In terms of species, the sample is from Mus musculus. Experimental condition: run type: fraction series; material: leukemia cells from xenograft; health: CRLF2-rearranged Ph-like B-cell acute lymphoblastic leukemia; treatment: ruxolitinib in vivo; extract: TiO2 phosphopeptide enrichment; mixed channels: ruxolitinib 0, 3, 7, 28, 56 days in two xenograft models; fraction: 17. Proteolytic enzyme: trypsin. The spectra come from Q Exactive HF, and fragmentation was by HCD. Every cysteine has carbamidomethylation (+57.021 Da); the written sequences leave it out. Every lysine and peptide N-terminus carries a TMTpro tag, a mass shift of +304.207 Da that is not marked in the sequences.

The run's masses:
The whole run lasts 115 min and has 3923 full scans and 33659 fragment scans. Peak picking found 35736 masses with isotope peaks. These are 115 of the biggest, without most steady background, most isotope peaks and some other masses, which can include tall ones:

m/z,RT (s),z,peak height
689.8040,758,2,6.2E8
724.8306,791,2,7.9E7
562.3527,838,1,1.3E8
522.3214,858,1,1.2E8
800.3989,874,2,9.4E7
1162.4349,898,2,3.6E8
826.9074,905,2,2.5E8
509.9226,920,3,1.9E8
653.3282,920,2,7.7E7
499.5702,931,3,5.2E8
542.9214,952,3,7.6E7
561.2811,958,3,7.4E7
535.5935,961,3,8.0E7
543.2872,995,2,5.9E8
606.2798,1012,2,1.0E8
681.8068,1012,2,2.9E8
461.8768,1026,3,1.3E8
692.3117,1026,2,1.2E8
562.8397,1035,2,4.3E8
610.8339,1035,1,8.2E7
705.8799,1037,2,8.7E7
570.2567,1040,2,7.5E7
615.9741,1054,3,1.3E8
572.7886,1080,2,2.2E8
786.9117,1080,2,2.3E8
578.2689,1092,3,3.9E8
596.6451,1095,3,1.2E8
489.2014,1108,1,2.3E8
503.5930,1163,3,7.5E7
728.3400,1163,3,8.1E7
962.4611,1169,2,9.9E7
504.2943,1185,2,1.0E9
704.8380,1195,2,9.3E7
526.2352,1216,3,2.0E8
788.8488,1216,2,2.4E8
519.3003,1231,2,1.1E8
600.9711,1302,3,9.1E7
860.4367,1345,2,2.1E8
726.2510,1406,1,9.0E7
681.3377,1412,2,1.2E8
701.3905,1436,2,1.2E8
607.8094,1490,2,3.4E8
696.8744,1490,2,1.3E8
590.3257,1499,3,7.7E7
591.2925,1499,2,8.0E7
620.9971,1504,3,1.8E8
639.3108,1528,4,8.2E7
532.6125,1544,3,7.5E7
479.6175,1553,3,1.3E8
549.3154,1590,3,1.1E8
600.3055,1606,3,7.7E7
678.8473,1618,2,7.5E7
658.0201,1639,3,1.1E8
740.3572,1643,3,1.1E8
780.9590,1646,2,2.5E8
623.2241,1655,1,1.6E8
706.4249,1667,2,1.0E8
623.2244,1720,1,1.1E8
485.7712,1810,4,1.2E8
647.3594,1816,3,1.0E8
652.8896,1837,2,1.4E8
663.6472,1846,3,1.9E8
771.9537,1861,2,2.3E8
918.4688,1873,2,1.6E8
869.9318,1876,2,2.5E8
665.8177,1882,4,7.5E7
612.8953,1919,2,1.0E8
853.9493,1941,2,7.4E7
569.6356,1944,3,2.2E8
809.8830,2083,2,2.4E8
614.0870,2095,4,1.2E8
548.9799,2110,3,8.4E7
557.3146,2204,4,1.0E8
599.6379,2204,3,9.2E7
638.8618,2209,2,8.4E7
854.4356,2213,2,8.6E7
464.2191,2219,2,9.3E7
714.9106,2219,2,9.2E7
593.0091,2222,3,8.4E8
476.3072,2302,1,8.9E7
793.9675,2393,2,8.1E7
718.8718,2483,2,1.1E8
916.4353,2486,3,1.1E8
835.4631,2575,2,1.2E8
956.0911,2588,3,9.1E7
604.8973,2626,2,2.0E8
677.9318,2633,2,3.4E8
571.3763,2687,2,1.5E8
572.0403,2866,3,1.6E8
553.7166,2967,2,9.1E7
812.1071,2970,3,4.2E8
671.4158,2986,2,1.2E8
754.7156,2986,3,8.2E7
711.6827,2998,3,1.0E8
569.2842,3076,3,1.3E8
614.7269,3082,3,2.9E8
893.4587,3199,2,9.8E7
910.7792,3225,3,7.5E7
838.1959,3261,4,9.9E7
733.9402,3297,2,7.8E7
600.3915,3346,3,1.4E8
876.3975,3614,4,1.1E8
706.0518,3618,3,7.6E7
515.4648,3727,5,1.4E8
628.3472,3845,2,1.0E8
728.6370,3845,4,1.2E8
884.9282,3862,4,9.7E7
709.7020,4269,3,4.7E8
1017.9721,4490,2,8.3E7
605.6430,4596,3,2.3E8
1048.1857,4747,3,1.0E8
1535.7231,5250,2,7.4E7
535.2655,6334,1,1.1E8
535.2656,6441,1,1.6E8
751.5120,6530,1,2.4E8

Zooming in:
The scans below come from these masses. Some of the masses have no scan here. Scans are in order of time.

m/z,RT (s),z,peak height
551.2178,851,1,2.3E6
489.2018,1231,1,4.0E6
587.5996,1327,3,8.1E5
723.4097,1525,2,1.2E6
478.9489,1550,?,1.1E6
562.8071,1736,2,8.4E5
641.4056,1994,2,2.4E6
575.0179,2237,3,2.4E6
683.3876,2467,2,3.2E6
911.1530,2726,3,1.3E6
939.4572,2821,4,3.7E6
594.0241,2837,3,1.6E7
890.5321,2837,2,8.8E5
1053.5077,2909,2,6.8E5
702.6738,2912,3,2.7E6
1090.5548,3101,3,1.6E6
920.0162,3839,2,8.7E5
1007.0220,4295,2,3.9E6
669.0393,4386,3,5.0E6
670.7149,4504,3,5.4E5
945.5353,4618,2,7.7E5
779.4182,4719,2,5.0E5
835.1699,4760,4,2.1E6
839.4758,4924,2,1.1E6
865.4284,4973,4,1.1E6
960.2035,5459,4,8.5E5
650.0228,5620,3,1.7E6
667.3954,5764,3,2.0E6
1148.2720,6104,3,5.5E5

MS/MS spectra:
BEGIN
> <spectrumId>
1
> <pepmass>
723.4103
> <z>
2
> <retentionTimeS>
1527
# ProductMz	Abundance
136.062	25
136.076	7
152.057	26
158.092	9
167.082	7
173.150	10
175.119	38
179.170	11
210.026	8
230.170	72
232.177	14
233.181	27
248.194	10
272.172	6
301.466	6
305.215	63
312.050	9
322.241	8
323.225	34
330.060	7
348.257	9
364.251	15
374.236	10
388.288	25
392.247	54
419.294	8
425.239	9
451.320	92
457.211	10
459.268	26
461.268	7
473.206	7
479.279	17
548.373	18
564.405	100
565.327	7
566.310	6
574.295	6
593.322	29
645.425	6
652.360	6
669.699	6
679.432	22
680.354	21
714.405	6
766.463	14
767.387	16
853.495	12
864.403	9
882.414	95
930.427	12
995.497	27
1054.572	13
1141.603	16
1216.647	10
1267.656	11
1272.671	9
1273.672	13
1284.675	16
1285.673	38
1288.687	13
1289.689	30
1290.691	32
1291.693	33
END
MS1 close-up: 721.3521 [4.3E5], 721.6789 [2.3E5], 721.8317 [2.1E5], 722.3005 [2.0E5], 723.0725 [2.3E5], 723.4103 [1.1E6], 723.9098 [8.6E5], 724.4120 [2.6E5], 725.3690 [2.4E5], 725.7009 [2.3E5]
Peptide call: SSNSSDLK
Estimated confidence: 0.99
Identified fragments:
ion	m/z
whole tag	305.215
a1	364.251
b1	392.247
y1	451.320
b2-H2O	461.268
b2	479.279
y2	564.405
a3	565.327
b3	593.322
a4	652.360
y3	679.432
b4	680.354
precursor-H2O^2+	714.405
y4	766.463
b5	767.387
y5	853.495
b6-H2O	864.403
b6	882.414
b7	995.497
y7	1054.572

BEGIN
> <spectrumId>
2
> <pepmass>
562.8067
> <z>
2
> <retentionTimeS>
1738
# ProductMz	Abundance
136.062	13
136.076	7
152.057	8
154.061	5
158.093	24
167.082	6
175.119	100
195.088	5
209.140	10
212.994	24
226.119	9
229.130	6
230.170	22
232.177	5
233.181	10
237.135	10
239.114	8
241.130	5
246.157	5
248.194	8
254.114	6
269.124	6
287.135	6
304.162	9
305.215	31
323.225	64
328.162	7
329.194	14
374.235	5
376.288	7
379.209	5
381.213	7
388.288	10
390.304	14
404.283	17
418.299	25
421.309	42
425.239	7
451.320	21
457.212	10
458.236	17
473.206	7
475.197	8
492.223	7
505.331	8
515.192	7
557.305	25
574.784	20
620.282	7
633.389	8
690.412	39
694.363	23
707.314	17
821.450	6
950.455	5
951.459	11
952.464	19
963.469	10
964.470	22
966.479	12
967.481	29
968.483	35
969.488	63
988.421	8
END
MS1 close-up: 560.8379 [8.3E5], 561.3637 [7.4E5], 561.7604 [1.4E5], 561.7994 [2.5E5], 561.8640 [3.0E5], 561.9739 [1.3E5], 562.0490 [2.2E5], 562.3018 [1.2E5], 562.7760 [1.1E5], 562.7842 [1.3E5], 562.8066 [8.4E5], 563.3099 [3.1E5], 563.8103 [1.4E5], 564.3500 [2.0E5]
Peptide call: ISGAGMER
Estimated confidence: 0.99
Identified fragments:
ion	m/z
y1-NH3	158.093
y1	175.119
y2-NH3	287.135
y2	304.162
whole tag	305.215
a1	390.304
b1	418.299
y4-NH3	475.197
y4	492.223
b2	505.331
y6	620.282
b4	633.389
b5	690.412
y7	707.314
b6	821.450

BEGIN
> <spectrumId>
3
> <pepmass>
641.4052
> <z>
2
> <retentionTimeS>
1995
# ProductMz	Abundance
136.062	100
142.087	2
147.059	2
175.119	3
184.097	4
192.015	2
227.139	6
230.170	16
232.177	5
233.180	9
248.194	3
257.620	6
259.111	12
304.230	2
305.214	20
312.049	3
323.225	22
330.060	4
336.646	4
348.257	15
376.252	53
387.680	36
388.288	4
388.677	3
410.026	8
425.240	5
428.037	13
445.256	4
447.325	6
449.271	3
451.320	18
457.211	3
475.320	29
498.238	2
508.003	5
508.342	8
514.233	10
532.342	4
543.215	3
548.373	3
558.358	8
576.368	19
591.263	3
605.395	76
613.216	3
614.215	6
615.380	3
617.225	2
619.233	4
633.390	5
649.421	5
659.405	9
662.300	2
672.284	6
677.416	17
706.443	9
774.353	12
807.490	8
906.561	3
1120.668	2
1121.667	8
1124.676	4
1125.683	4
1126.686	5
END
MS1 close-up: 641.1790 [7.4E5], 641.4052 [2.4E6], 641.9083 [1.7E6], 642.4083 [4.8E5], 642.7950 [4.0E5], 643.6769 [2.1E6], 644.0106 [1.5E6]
Peptide call: LGTTGPK
Estimated confidence: 0.25
Next best: LTGTGPK (0.20); anything else (0.55)
The order of two neighbouring residues is in doubt.
Identified fragments for the first candidate:
ion	m/z
whole tag	305.214
a2	447.325
y1	451.320
b2	475.320
y2	548.373
b3-H2O	558.358
b3	576.368
y3	605.395
a4	649.421
b4-H2O	659.405
b4	677.416
y4	706.443
y5	807.490

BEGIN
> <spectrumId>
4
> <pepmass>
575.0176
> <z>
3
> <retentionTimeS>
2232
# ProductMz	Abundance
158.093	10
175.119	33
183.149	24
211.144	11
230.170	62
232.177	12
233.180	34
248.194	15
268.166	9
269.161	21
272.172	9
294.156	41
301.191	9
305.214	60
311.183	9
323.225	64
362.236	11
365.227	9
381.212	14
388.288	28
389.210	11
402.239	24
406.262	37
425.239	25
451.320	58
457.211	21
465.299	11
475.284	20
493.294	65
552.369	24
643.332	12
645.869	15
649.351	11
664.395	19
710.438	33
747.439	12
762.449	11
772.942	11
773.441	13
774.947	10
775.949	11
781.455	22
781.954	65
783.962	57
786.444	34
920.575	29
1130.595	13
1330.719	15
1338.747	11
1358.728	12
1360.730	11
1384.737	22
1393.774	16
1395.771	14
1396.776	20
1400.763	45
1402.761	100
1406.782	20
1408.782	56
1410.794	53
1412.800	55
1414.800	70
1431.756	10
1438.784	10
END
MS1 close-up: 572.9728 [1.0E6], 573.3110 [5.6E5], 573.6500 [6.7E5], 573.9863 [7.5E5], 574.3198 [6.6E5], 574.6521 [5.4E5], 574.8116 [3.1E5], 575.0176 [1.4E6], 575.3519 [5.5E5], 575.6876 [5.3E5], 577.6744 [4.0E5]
Peptide call: TSPGRPLGTTK
Estimated confidence: 0.99
Identified fragments:
ion	m/z
whole tag	305.214
b5^2+	402.239
b1	406.262
y1	451.320
a2	465.299
b2-H2O	475.284
b2	493.294
y2	552.369
y4	710.438
b5-NH3	786.444
y6	920.575

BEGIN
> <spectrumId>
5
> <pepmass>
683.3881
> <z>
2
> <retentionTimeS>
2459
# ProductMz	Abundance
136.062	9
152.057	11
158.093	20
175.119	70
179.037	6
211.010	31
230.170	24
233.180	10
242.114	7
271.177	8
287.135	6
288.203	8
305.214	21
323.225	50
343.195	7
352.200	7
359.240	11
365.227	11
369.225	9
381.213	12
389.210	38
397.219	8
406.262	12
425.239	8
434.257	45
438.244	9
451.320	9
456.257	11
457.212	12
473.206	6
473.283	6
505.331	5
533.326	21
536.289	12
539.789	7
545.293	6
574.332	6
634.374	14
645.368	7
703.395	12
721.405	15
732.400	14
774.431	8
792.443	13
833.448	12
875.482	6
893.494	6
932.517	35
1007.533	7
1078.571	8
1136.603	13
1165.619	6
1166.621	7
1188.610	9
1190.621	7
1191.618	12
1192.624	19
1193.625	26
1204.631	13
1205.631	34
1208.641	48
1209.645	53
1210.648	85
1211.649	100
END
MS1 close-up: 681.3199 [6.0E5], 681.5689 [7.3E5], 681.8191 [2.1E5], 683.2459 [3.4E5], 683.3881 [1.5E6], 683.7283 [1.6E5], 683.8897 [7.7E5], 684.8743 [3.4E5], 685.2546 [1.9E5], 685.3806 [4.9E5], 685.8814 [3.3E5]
Peptide call: EVTSATNALR
Estimated confidence: 0.99
Identified fragments:
ion	m/z
y1-NH3	158.093
y1	175.119
y2-NH3	271.177
int(ATN)	287.135
y2	288.203
whole tag	305.214
y3	359.240
a1	406.262
b1	434.257
y4-NH3	456.257
y4	473.283
a2	505.331
b2	533.326
y5	574.332
b3	634.374
y6	645.368
b4-H2O	703.395
b4	721.405
y7	732.400
b5-H2O	774.431
b5	792.443
y8	833.448
b6-H2O	875.482
b6	893.494
y9	932.517
b7	1007.533
b8	1078.571

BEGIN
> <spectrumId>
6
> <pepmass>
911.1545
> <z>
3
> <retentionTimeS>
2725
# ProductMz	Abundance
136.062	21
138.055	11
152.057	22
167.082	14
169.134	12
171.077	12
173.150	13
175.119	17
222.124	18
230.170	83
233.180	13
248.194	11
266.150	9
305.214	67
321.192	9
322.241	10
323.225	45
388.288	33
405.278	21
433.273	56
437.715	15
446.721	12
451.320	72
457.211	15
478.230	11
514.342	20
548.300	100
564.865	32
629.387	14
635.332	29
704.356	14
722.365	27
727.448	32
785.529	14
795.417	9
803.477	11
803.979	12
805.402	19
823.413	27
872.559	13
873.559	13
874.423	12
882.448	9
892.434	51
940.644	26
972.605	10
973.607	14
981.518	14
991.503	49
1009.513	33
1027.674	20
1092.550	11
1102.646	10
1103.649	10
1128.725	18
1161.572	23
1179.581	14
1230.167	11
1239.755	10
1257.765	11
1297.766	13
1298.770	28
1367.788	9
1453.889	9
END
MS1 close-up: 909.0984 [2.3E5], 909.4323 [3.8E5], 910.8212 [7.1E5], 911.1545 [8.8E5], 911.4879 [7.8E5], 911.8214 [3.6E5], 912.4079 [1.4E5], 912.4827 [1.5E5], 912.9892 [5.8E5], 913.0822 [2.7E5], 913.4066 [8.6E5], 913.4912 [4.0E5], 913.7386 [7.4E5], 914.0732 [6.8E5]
Peptide call: QDSSTS[Phospho]VTSPVETSGKK isolated at M+1
Estimated confidence: 0.50
Next best: QDSSTSVTS[Phospho]PVETSGKK isolated at M+1 (0.40); QDSSTSVT[Phospho]SPVETSGKK isolated at M+1 (0.05)
Same sequence; the site is what is uncertain.
Identified fragments for the first candidate:
ion	m/z
whole tag	305.214
a1	405.278
b1	433.273
y1	451.320
y4^2+	514.342
b2	548.300
y5^2+	564.865
y6^2+	629.387
b3	635.332
b4-H2O	704.356
b4	722.365
y8^2+	727.448
a5	795.417
b5-H2O	805.402
b5	823.413
b6-H3PO4	892.434
y3	940.644
b7-H3PO4	991.503
y4	1027.674
b8-H3PO4	1092.550
y5	1128.725
b9-H3PO4	1179.581
y6-H2O	1239.755
y6	1257.765
y8	1453.889

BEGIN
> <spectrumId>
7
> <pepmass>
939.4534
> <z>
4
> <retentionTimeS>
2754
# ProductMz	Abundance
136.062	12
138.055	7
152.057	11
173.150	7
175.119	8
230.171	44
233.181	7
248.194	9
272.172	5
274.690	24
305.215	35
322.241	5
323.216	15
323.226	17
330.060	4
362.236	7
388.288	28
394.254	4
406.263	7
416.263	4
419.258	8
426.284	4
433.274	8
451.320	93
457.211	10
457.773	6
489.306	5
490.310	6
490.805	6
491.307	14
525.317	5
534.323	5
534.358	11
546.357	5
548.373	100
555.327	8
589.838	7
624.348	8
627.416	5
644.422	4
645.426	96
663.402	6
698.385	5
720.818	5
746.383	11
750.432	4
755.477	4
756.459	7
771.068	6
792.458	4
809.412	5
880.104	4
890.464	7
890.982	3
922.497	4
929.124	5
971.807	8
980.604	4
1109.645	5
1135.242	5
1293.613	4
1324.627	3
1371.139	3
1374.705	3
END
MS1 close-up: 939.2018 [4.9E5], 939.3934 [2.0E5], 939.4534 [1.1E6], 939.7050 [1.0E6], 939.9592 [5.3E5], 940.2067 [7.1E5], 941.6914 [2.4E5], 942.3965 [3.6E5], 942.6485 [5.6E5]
Peptide call: NKEES[Phospho]SEDEEKES[Phospho]EEEQPPK isolated at M+1
Estimated confidence: 0.45
Next best: NKEES[Phospho]S[Phospho]EDEEKESEEEQPPK isolated at M+1 (0.40); anything else (0.15)
Same sequence; the site is what is uncertain.
Identified fragments for the first candidate:
ion	m/z
y2^2+	274.690
whole tag	305.215
y3^2+	323.216
b1	419.258
b2^2+	426.284
y1	451.320
b3^2+	490.805
b3^2+ iso1	491.307
y2	548.373
b4^2+	555.327
b5-H3PO4^2+	589.838
y3-H2O	627.416
y3	645.426
y4-H2O	755.477
y4-NH3	756.459
b3	980.604
b4	1109.645

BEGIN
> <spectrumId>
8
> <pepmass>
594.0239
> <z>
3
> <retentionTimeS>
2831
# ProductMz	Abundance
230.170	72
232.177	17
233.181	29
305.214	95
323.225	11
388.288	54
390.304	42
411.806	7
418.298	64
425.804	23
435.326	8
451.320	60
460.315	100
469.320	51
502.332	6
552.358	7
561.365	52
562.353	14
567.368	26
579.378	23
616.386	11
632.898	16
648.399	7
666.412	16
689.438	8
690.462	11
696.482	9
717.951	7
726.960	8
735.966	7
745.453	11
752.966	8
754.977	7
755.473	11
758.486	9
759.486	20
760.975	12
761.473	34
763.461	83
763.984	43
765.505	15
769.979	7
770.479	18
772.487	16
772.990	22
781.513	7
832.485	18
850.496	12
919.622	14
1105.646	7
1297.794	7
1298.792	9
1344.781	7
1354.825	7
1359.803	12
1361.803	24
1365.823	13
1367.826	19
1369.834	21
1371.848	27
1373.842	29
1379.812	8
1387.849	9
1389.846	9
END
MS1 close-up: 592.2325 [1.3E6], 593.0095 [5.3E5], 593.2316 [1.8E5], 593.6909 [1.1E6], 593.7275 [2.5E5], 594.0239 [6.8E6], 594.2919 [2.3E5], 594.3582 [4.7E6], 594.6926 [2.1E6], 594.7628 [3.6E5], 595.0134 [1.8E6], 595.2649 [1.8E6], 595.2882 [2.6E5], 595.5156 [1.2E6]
Peptide call: LKS[Phospho]PNTK
Estimated confidence: 0.98
Identified fragments:
ion	m/z
whole tag	305.214
a1	390.304
b1	418.298
b2^2+	425.804
y1	451.320
b3-H3PO4^2+	460.315
precursor-H3PO4^3+	561.365
b6-H3PO4^2+	616.386
y6-H3PO4^2+	632.898
y3-H2O	648.399
y3	666.412
y4-H2O	745.453
y4	763.461
y5-H3PO4	832.485
b3-H3PO4	919.622

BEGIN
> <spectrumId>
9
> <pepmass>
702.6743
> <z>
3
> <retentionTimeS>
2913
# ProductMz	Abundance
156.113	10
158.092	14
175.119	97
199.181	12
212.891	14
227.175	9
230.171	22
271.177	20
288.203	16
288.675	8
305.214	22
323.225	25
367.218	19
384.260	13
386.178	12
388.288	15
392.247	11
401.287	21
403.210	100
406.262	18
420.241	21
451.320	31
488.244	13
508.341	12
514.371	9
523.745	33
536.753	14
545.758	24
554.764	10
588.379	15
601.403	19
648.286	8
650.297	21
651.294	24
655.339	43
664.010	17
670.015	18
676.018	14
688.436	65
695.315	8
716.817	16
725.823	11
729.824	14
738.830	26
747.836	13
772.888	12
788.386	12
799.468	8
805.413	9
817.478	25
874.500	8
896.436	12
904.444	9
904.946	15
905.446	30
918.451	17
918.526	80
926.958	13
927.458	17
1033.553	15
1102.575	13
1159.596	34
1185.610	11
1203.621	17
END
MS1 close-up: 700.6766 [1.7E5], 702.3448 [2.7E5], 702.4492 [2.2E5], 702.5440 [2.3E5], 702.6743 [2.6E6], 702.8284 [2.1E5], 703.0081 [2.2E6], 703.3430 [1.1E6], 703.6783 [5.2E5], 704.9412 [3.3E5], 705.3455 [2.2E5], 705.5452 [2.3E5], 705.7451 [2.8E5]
Peptide call: DRGGDTS[Phospho]DTESSIIIR
Estimated confidence: 0.95
Next best: DRGGDT[Phospho]SDTESSIIIR (0.05)
Same sequence; the site is what is uncertain.
Identified fragments for the first candidate:
ion	m/z
y1-NH3	158.092
y1	175.119
int(II-CO)	199.181
int(II)	227.175
y2-NH3	271.177
y2	288.203
b2^2+	288.675
whole tag	305.214
y3-NH3	384.260
int(RGGD)	386.178
a1	392.247
y3	401.287
b5^2+	403.210
b1	420.241
b7-H3PO4^2+	488.244
y4	514.371
b8-H3PO4^2+	545.758
y5	601.403
precursor-H3PO4^3+	670.015
y6	688.436
b12-H3PO4^2+	747.836
b5-NH3	788.386
y7-H2O	799.468
b5	805.413
y7	817.478
y8	918.526
y9	1033.553
y10-H3PO4	1102.575
y11-H3PO4	1203.621

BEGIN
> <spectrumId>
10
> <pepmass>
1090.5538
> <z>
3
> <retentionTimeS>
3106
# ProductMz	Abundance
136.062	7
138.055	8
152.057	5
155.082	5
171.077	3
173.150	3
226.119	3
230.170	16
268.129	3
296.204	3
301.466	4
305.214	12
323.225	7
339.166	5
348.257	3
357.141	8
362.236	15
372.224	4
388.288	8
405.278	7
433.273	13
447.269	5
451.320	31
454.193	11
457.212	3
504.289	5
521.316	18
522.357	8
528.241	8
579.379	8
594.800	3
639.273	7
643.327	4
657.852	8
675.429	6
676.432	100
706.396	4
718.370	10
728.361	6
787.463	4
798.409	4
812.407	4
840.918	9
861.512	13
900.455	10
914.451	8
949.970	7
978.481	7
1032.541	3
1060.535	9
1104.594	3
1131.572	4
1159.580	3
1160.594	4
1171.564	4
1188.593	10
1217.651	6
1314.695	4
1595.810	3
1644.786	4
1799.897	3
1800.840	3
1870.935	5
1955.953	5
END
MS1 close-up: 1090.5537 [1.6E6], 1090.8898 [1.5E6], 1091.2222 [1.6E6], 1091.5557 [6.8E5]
Peptide call: GAP[Oxidation]GDRGEAGPP[Oxidation]GPAGFAGPP[Oxidation]GADGQPGAK
Estimated confidence: 0.70
Next best: anything else (0.30)
Identified fragments:
ion	m/z
int(GP)	155.082
int(P[Oxidation]G)	171.077
int(QP)	226.119
int(GPP[Oxidation])	268.129
whole tag	305.214
int(AGPP[Oxidation])	339.166
int(AP[Oxidation]GD)	357.141
b1	362.236
a2	405.278
b2	433.273
y1	451.320
int(PP[Oxidation]GAD)	454.193
y2	522.357
y3	579.379
b10^2+	594.800
b11^2+	643.327
y11^2+	657.852
y4	676.432
b5	718.370
b13^2+	728.361
y5-NH3	787.463
b15^2+	812.407
b16^2+	840.918
y6	861.512
b17^2+	914.451
b18^2+	949.970
b19^2+	978.481
a8	1032.541
b8	1060.535
y9	1104.594
b9	1131.572
a10	1160.594
b10-NH3	1171.564
b10	1188.593
y10	1217.651
y11	1314.695
b19	1955.953

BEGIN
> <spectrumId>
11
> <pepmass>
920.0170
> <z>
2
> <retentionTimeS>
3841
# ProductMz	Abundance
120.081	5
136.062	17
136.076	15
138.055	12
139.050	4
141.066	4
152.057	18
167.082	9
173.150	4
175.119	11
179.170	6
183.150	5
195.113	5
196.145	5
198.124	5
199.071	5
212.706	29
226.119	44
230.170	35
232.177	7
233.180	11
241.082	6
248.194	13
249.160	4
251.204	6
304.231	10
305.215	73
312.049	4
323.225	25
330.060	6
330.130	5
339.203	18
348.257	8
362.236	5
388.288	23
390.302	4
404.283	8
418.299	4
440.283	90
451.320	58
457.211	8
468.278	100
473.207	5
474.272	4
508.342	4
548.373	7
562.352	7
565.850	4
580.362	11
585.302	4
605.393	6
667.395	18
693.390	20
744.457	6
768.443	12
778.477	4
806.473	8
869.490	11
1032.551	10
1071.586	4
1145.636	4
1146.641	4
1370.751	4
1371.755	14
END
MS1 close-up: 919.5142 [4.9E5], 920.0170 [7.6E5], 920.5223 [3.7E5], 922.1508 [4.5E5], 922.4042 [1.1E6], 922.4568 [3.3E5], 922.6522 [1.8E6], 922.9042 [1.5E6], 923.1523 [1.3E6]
Peptide call: YPQIYTTSEK isolated at M+1
Estimated confidence: 0.99
Identified fragments:
ion	m/z
immonium Y	136.076
int(PQ-CO)	198.124
int(PQ)	226.119
whole tag	305.215
int(PQI)	339.203
a1	440.283
y1	451.320
b1	468.278
y2-H2O	562.352
y2	580.362
y3	667.395
b3	693.390
y4	768.443
a4	778.477
b4	806.473
y5	869.490
y6	1032.551
y7	1145.636
y7 iso1	1146.641
y9	1370.751
y9 iso1	1371.755

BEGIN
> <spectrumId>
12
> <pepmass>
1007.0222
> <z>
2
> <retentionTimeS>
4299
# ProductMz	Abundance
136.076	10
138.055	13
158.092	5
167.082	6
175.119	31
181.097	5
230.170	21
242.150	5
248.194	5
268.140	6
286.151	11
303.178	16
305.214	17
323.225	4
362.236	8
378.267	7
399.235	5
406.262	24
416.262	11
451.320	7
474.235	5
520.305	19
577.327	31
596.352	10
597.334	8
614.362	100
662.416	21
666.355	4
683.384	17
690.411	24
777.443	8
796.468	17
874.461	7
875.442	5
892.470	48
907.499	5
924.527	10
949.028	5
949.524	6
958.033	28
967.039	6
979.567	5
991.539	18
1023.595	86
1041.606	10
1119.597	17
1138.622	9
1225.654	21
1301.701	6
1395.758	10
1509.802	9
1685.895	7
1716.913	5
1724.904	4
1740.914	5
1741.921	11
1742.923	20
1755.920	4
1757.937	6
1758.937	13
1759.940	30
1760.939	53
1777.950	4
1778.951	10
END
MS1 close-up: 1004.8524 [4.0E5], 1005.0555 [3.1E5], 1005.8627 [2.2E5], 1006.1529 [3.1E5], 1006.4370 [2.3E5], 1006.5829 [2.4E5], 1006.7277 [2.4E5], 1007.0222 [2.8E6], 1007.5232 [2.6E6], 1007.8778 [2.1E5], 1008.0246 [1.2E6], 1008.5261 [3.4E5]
Peptide call: TNGISDVQIS[Phospho]PTLQR
Estimated confidence: 0.99
Identified fragments:
ion	m/z
y1-NH3	158.092
y1	175.119
int(QI)	242.150
y2-NH3	286.151
y2	303.178
whole tag	305.214
a1	378.267
y3-NH3	399.235
b1	406.262
y3	416.262
b2	520.305
b3	577.327
y5-H2O	596.352
y5-NH3	597.334
y5	614.362
a4	662.416
y6-H3PO4	683.384
b4	690.411
b5	777.443
y7-H3PO4	796.468
b6-H2O	874.461
b6-NH3	875.442
b6	892.470
y8-H3PO4	924.527
precursor-H3PO4^2+	958.033
b7	991.539
y9-H3PO4	1023.595
b8	1119.597
y10-H3PO4	1138.622
y11-H3PO4	1225.654
b10-H3PO4	1301.701
y13-H3PO4	1395.758
y14-H3PO4	1509.802

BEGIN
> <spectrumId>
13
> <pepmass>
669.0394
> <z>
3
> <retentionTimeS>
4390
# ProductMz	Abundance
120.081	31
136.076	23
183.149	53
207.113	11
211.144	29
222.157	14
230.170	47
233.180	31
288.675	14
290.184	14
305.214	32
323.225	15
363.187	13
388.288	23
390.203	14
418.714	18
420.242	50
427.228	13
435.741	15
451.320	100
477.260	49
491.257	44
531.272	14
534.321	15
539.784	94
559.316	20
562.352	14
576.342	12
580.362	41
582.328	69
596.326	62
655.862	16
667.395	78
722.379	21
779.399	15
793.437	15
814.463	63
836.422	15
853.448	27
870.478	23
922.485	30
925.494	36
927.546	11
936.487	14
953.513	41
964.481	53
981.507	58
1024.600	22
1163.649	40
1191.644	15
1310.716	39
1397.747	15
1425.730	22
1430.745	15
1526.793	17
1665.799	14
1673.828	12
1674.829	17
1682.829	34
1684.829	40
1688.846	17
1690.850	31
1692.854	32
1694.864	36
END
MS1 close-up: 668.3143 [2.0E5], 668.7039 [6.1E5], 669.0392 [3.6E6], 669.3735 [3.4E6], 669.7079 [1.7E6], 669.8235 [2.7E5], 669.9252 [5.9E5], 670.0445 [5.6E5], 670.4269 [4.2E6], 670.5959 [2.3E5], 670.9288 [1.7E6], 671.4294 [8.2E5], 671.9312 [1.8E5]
Peptide call: DRYGGQPLFSEK
Estimated confidence: 0.99
Identified fragments:
ion	m/z
immonium F	120.081
immonium Y	136.076
int(PL-CO)	183.149
int(PL)	211.144
b2^2+	288.675
whole tag	305.214
b4-NH3^2+	390.203
b5-NH3^2+	418.714
b1	420.242
b5^2+	427.228
y1	451.320
y10^3+	477.260
b6^2+	491.257
b7-NH3^2+	531.272
b7^2+	539.784
b2-NH3	559.316
y2-H2O	562.352
b2	576.342
y2	580.362
b8^2+	596.326
y3	667.395
b3-NH3	722.379
b4-NH3	779.399
y11^2+	793.437
y4	814.463
b5-NH3	836.422
b5	853.448
y5	927.546
a6	953.513
b6-NH3	964.481
b6	981.507
y6	1024.600
a8	1163.649
b8	1191.644

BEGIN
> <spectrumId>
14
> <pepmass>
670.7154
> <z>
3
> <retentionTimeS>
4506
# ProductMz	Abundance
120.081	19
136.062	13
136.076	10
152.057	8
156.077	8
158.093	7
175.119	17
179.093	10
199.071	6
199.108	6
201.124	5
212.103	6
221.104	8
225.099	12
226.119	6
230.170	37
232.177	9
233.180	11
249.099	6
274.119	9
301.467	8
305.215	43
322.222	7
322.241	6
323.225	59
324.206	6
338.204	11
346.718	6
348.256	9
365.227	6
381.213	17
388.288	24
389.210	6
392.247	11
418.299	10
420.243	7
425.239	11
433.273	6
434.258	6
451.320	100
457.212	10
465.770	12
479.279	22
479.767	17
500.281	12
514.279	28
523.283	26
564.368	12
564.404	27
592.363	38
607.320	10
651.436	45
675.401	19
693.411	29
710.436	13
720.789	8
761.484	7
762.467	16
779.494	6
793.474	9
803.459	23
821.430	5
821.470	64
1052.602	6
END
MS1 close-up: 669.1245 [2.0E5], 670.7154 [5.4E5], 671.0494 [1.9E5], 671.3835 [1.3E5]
Peptide call: SSLTQHSWQSLK
Estimated confidence: 0.99
Identified fragments:
ion	m/z
int(SL)	201.124
int(HS)	225.099
int(SW)	274.119
whole tag	305.215
b1	392.247
y1	451.320
b2	479.279
b6^2+	479.767
b7-H2O^2+	514.279
b7^2+	523.283
a3	564.368
y2	564.404
b3	592.363
b8-H2O^2+	607.320
y3	651.436
b4-H2O	675.401
b4	693.411
y4-H2O	761.484
y4-NH3	762.467
y4	779.494
a5	793.474
b5-H2O	803.459
b5	821.470
y6	1052.602

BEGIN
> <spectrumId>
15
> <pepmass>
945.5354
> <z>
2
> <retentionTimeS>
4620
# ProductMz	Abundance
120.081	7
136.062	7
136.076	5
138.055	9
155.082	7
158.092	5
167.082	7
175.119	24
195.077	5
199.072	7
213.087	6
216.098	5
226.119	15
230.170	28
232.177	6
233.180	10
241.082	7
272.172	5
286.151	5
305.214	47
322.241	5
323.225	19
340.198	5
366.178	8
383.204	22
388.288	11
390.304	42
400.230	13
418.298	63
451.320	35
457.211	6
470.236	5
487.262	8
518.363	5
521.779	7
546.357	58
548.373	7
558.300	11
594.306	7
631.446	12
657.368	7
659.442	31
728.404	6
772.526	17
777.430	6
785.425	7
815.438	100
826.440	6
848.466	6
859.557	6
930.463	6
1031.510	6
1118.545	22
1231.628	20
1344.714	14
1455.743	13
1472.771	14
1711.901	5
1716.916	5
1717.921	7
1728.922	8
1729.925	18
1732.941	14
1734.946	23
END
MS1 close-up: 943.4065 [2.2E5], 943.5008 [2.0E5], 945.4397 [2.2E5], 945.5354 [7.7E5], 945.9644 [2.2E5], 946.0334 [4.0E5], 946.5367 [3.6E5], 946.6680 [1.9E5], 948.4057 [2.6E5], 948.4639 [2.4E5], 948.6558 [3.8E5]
Peptide call: IQIISTDSAVASPQR
Estimated confidence: 0.99
Identified fragments:
ion	m/z
y1-NH3	158.092
y1	175.119
int(PQ)	226.119
y2-NH3	286.151
whole tag	305.214
y3-NH3	383.204
a1	390.304
y3	400.230
b1	418.298
y4-NH3	470.236
y4	487.262
a2	518.363
b2	546.357
y5	558.300
a3	631.446
y6	657.368
b3	659.442
y7	728.404
b4	772.526
y8	815.438
b5	859.557
y9	930.463
y10	1031.510
y11	1118.545
y12	1231.628
y13	1344.714
y14-NH3	1455.743
y14	1472.771

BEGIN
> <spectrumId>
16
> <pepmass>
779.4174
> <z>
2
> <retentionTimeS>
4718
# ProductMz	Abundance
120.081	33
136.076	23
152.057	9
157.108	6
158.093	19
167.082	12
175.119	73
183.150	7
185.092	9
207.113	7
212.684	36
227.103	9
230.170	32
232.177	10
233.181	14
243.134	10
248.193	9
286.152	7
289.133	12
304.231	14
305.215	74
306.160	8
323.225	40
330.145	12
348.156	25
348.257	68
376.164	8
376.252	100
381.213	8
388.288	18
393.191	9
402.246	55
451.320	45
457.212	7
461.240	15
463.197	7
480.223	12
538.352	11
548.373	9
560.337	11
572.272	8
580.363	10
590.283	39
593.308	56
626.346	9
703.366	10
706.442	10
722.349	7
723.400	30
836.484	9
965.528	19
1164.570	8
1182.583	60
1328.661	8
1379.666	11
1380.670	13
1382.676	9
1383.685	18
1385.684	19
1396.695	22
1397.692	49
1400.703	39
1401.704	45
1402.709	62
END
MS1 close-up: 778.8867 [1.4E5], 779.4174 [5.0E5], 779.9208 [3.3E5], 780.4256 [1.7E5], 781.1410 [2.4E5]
Peptide call: APSYLEISSMR
Estimated confidence: 0.99
Identified fragments:
ion	m/z
immonium Y	136.076
y1-H2O	157.108
y1-NH3	158.093
y1	175.119
y2-NH3	289.133
whole tag	305.215
y2	306.160
int(PSY-H2O)	330.145
int(PSY)	348.156
a1	348.257
y3-NH3	376.164
b1	376.252
y3	393.191
int(PSYL)	461.240
y4-NH3	463.197
y4	480.223
b3	560.337
int(PSYLE)	590.283
y5	593.308
int(PSYLEI)	703.366
y6	722.349
b4	723.400
b5	836.484
b6	965.528
y10-H2O	1164.570
y10	1182.583

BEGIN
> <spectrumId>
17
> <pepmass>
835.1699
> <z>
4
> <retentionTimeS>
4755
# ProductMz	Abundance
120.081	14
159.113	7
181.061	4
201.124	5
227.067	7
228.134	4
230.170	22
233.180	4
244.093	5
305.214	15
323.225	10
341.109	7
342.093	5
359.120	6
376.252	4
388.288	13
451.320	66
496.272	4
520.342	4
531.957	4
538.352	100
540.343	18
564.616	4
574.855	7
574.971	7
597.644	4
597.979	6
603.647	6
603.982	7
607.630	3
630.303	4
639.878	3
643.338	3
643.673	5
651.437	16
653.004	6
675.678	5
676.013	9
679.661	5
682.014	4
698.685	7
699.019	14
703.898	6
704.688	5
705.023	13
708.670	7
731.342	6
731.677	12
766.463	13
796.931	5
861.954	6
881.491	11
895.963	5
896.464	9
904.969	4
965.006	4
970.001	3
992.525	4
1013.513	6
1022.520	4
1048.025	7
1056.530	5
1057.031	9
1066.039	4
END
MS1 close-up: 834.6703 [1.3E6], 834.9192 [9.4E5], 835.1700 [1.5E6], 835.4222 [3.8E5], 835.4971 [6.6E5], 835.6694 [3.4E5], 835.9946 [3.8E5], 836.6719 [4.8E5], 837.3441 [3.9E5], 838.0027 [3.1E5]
Peptide call: ARKDS[Phospho]EEGEESFSSVQDDLSK isolated at M+2
Estimated confidence: 0.99
Identified fragments:
ion	m/z
immonium F	120.081
int(LS)	201.124
int(VQ)	228.134
int(QD)	244.093
whole tag	305.214
int(QDD)	359.120
b1	376.252
y1	451.320
y6-H2O^2+	496.272
y2-H2O	520.342
y2	538.352
b4^2+	540.343
b5-H3PO4^2+	574.855
y3	651.437
b7-H3PO4^2+	703.898
y4	766.463
b9-H3PO4^2+	796.931
y5	881.491
b11-H3PO4^2+	904.969
y6-NH3	992.525

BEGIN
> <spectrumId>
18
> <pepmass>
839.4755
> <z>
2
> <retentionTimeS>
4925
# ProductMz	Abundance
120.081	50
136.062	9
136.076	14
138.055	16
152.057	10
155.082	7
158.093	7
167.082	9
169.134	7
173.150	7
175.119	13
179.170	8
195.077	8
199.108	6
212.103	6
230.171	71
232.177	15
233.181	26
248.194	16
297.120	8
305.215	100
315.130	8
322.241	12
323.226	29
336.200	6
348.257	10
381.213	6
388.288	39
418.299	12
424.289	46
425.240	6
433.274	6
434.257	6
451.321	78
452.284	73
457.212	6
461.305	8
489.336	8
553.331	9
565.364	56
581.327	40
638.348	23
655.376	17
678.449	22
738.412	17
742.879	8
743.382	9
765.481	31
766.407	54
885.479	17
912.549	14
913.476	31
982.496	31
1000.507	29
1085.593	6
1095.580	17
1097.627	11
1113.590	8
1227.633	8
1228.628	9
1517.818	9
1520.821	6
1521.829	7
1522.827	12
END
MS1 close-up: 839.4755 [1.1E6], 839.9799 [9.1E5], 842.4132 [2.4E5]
Peptide call: FEGQFSINK
Estimated confidence: 0.99
Identified fragments:
ion	m/z
immonium F	120.081
int(EGQ-H2O)	297.120
whole tag	305.215
int(EGQ)	315.130
a1	424.289
y1	451.321
b1	452.284
a2	553.331
y2	565.364
b2	581.327
b3	638.348
y3	678.449
a4	738.412
y4	765.481
b4	766.407
a5	885.479
y5	912.549
b5	913.476
b6-H2O	982.496
b6	1000.507
a7	1085.593
b7-H2O	1095.580
y7	1097.627
b7	1113.590
b8	1227.633
b8 iso1	1228.628

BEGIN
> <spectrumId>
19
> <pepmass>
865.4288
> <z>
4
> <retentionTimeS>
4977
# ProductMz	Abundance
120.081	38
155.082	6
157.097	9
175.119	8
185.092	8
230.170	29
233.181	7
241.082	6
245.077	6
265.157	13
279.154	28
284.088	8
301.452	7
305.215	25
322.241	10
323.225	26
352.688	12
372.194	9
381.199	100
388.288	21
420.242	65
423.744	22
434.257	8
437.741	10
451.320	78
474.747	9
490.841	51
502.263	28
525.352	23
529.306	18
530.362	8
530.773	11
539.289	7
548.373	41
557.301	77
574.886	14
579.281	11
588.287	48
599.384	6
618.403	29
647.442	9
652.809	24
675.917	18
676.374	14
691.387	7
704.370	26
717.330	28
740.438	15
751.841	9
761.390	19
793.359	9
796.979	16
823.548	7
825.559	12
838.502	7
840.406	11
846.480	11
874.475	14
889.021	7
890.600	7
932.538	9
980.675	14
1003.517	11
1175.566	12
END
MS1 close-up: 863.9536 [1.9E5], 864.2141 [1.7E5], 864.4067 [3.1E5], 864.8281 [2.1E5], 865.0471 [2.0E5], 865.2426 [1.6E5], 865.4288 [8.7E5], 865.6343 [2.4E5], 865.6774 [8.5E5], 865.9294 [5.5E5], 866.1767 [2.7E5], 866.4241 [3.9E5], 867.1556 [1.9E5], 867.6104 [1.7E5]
Peptide call: DHFGLEGDEESTM[Oxidation]LEDSVS[Phospho]PKK
Estimated confidence: 0.99
Identified fragments:
ion	m/z
immonium F	120.081
int(DE)	245.077
b2^2+	279.154
whole tag	305.215
b3^2+	352.688
b4-H2O^2+	372.194
b4^2+	381.199
b1	420.242
b5^2+	437.741
y1	451.320
y3^2+	490.841
b6^2+	502.263
y4-H3PO4^2+	525.352
a2	529.306
int(PK)	530.362
b7^2+	530.773
b2-H2O	539.289
b2	557.301
y5-H3PO4^2+	574.886
b8-H2O^2+	579.281
b8^2+	588.287
y6-H3PO4^2+	618.403
b9^2+	652.809
y7-H3PO4^2+	675.917
a3	676.374
b3	704.370
b10^2+	717.330
y8-H3PO4^2+	740.438
b11-H2O^2+	751.841
b4	761.390
y9-H3PO4^2+	796.979
a5	846.480
b5	874.475
y3	980.675
b6	1003.517
b8	1175.566

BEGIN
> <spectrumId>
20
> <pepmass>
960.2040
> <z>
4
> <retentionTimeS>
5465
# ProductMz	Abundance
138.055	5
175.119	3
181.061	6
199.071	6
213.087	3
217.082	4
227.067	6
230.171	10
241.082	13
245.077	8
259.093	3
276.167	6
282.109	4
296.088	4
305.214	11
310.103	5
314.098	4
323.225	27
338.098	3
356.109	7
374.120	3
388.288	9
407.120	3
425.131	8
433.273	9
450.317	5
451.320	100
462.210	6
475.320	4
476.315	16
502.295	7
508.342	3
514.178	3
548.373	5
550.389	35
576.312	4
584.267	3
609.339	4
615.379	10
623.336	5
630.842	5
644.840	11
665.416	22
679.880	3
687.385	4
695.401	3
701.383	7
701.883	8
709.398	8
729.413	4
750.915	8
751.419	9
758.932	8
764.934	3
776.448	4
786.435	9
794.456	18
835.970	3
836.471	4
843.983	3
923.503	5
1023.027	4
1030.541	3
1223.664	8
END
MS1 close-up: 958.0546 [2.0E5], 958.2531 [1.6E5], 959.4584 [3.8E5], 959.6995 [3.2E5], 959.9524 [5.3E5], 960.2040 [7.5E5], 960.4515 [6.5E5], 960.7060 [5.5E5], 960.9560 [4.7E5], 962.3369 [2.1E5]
Peptide call: SGPVHISGQHLVAVEEDAES[Phospho]EDEDEEDVK
Estimated confidence: 0.90
Identified fragments:
ion	m/z
whole tag	305.214
int(EED-H2O)	356.109
int(EED)	374.120
y1	451.320
y2	550.389
y3	665.416
b11^2+	709.398
b12^2+	758.932
y4-H2O	776.448
y4	794.456
b14^2+	843.983
y5	923.503
b17^2+	1030.541

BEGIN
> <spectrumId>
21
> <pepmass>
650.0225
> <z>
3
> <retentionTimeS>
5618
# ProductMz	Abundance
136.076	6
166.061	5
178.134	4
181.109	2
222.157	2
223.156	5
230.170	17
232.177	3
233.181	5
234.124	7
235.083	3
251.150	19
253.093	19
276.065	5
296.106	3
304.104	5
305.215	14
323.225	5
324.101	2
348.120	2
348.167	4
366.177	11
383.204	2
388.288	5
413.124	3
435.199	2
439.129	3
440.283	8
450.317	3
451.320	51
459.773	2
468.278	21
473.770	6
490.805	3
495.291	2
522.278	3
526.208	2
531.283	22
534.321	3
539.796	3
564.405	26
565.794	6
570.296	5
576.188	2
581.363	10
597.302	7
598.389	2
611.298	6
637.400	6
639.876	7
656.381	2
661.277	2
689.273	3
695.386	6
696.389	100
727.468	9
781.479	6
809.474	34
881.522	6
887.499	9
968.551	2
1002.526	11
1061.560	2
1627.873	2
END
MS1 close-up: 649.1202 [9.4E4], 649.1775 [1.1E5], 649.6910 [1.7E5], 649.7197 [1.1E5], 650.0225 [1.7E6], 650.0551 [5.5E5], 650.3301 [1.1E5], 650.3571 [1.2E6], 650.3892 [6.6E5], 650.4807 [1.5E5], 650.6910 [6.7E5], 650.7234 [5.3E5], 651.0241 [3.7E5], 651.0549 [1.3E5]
Peptide call: YLDLHDCYLK
Estimated confidence: 0.99
Identified fragments:
ion	m/z
immonium Y	136.076
int(LH-CO)	223.156
int(LH)	251.150
int(HD)	253.093
int(DC)	276.065
int(CY-CO)	296.106
whole tag	305.215
int(CY)	324.101
int(DLH)	366.177
int(HDC)	413.124
int(DCY)	439.129
a1	440.283
y1	451.320
b1	468.278
b5^2+	473.770
b6-H2O^2+	522.278
int(LHDC)	526.208
b6^2+	531.283
y2	564.405
y6^2+	570.296
int(HDCY)	576.188
b2	581.363
b7^2+	611.298
b3	696.389
y3	727.468
a4	781.479
b4	809.474
y4	887.499
y5	1002.526
b6	1061.560

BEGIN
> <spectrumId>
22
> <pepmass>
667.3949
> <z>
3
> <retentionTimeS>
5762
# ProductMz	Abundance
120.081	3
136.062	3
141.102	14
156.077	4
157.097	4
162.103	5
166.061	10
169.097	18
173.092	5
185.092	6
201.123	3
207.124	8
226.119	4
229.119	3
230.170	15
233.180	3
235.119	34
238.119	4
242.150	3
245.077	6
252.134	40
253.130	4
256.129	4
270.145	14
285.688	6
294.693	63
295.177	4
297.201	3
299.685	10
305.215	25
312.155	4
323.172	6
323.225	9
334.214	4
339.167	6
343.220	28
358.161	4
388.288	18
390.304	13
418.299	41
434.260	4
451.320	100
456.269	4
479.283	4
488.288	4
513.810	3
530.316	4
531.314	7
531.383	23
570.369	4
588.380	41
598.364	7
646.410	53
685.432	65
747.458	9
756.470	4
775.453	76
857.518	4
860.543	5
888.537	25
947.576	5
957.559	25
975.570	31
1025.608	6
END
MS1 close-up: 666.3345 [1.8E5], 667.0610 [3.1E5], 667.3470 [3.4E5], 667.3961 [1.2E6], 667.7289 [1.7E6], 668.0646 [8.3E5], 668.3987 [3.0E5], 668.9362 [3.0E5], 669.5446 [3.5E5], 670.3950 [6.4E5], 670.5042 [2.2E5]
Peptide call: LLDELSPATAPHK
Estimated confidence: 0.99
Identified fragments:
ion	m/z
int(PA-CO)	141.102
int(SP-CO)	157.097
int(PA)	169.097
int(AT)	173.092
int(SP)	185.092
int(LS)	201.123
int(PH-CO)	207.124
int(LD)	229.119
int(PH)	235.119
int(SPA-H2O)	238.119
int(DE)	245.077
int(PAT-H2O)	252.134
int(SPA)	256.129
int(PAT)	270.145
y2^2+	294.693
whole tag	305.215
y3^2+	343.220
int(LDE)	358.161
a1	390.304
b1	418.299
y1	451.320
y6-NH3^2+	456.269
b2	531.383
y2-H2O	570.369
y2	588.380
b3	646.410
y3	685.432
a4	747.458
y4	756.470
b4	775.453
y5	857.518
a5	860.543
b5	888.537
a6	947.576
b6-H2O	957.559
b6	975.570
y7	1025.608

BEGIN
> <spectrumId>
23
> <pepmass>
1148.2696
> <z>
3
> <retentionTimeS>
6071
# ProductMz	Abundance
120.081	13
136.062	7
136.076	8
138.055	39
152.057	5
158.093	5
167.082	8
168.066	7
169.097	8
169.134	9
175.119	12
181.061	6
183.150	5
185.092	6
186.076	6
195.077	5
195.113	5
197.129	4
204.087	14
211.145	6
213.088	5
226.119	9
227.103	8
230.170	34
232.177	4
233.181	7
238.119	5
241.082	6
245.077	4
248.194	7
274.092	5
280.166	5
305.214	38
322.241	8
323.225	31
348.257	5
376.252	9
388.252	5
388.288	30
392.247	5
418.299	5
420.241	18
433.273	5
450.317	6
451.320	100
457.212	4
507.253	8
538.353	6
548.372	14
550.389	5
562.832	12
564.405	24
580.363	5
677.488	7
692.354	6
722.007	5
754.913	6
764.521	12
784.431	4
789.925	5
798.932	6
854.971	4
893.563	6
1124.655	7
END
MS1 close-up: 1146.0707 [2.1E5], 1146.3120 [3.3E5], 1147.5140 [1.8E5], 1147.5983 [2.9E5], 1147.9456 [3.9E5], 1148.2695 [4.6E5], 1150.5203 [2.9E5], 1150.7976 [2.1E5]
Peptide call: DSGQKPASESLVDETS[Phospho]DIESLLK isolated at M+2
Estimated confidence: 0.55
Next best: DSGQKPASESLVDET[Phospho]SDIESLLK isolated at M+2 (0.25); anything else (0.20)
Same sequence; the site is what is uncertain.
Identified fragments for the first candidate:
ion	m/z
whole tag	305.214
a1	392.247
b1	420.241
y1	451.320
b5^2+	562.832
y2	564.405
y3	677.488
b4	692.354
b9^2+	754.913
y4	764.521
b11^2+	854.971
y5	893.563
b5	1124.655

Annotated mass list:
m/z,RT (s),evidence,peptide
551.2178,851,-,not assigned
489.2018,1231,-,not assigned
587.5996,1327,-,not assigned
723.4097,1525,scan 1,SSNSSDLK
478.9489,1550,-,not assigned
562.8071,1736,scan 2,ISGAGMER
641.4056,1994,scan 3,LGTTGPK (only a guess)
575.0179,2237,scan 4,TSPGRPLGTTK
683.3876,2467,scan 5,EVTSATNALR
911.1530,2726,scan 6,QDSSTS[Phospho]VTSPVETSGKK isolated at M+1 (site uncertain)
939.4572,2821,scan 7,NKEES[Phospho]SEDEEKES[Phospho]EEEQPPK isolated at M+1 (site uncertain)
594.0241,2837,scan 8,LKS[Phospho]PNTK
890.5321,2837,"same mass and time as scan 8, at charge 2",LKS[Phospho]PNTK
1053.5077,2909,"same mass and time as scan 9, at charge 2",DRGGDTS[Phospho]DTESSIIIR (site uncertain)
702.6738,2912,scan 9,DRGGDTS[Phospho]DTESSIIIR (site uncertain)
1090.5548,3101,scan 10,GAP[Oxidation]GDRGEAGPP[Oxidation]GPAGFAGPP[Oxidation]GADGQPGAK (uncertain)
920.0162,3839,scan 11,YPQIYTTSEK isolated at M+1
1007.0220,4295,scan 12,TNGISDVQIS[Phospho]PTLQR
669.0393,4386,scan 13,DRYGGQPLFSEK
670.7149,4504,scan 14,SSLTQHSWQSLK
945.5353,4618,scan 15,IQIISTDSAVASPQR
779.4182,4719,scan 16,APSYLEISSMR
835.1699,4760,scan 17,ARKDS[Phospho]EEGEESFSSVQDDLSK isolated at M+2
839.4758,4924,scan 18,FEGQFSINK
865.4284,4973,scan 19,DHFGLEGDEESTM[Oxidation]LEDSVS[Phospho]PKK
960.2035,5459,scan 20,SGPVHISGQHLVAVEEDAES[Phospho]EDEDEEDVK
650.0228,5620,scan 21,YLDLHDCYLK
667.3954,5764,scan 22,LLDELSPATAPHK
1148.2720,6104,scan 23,DSGQKPASESLVDETS[Phospho]DIESLLK isolated at M+2 (site uncertain)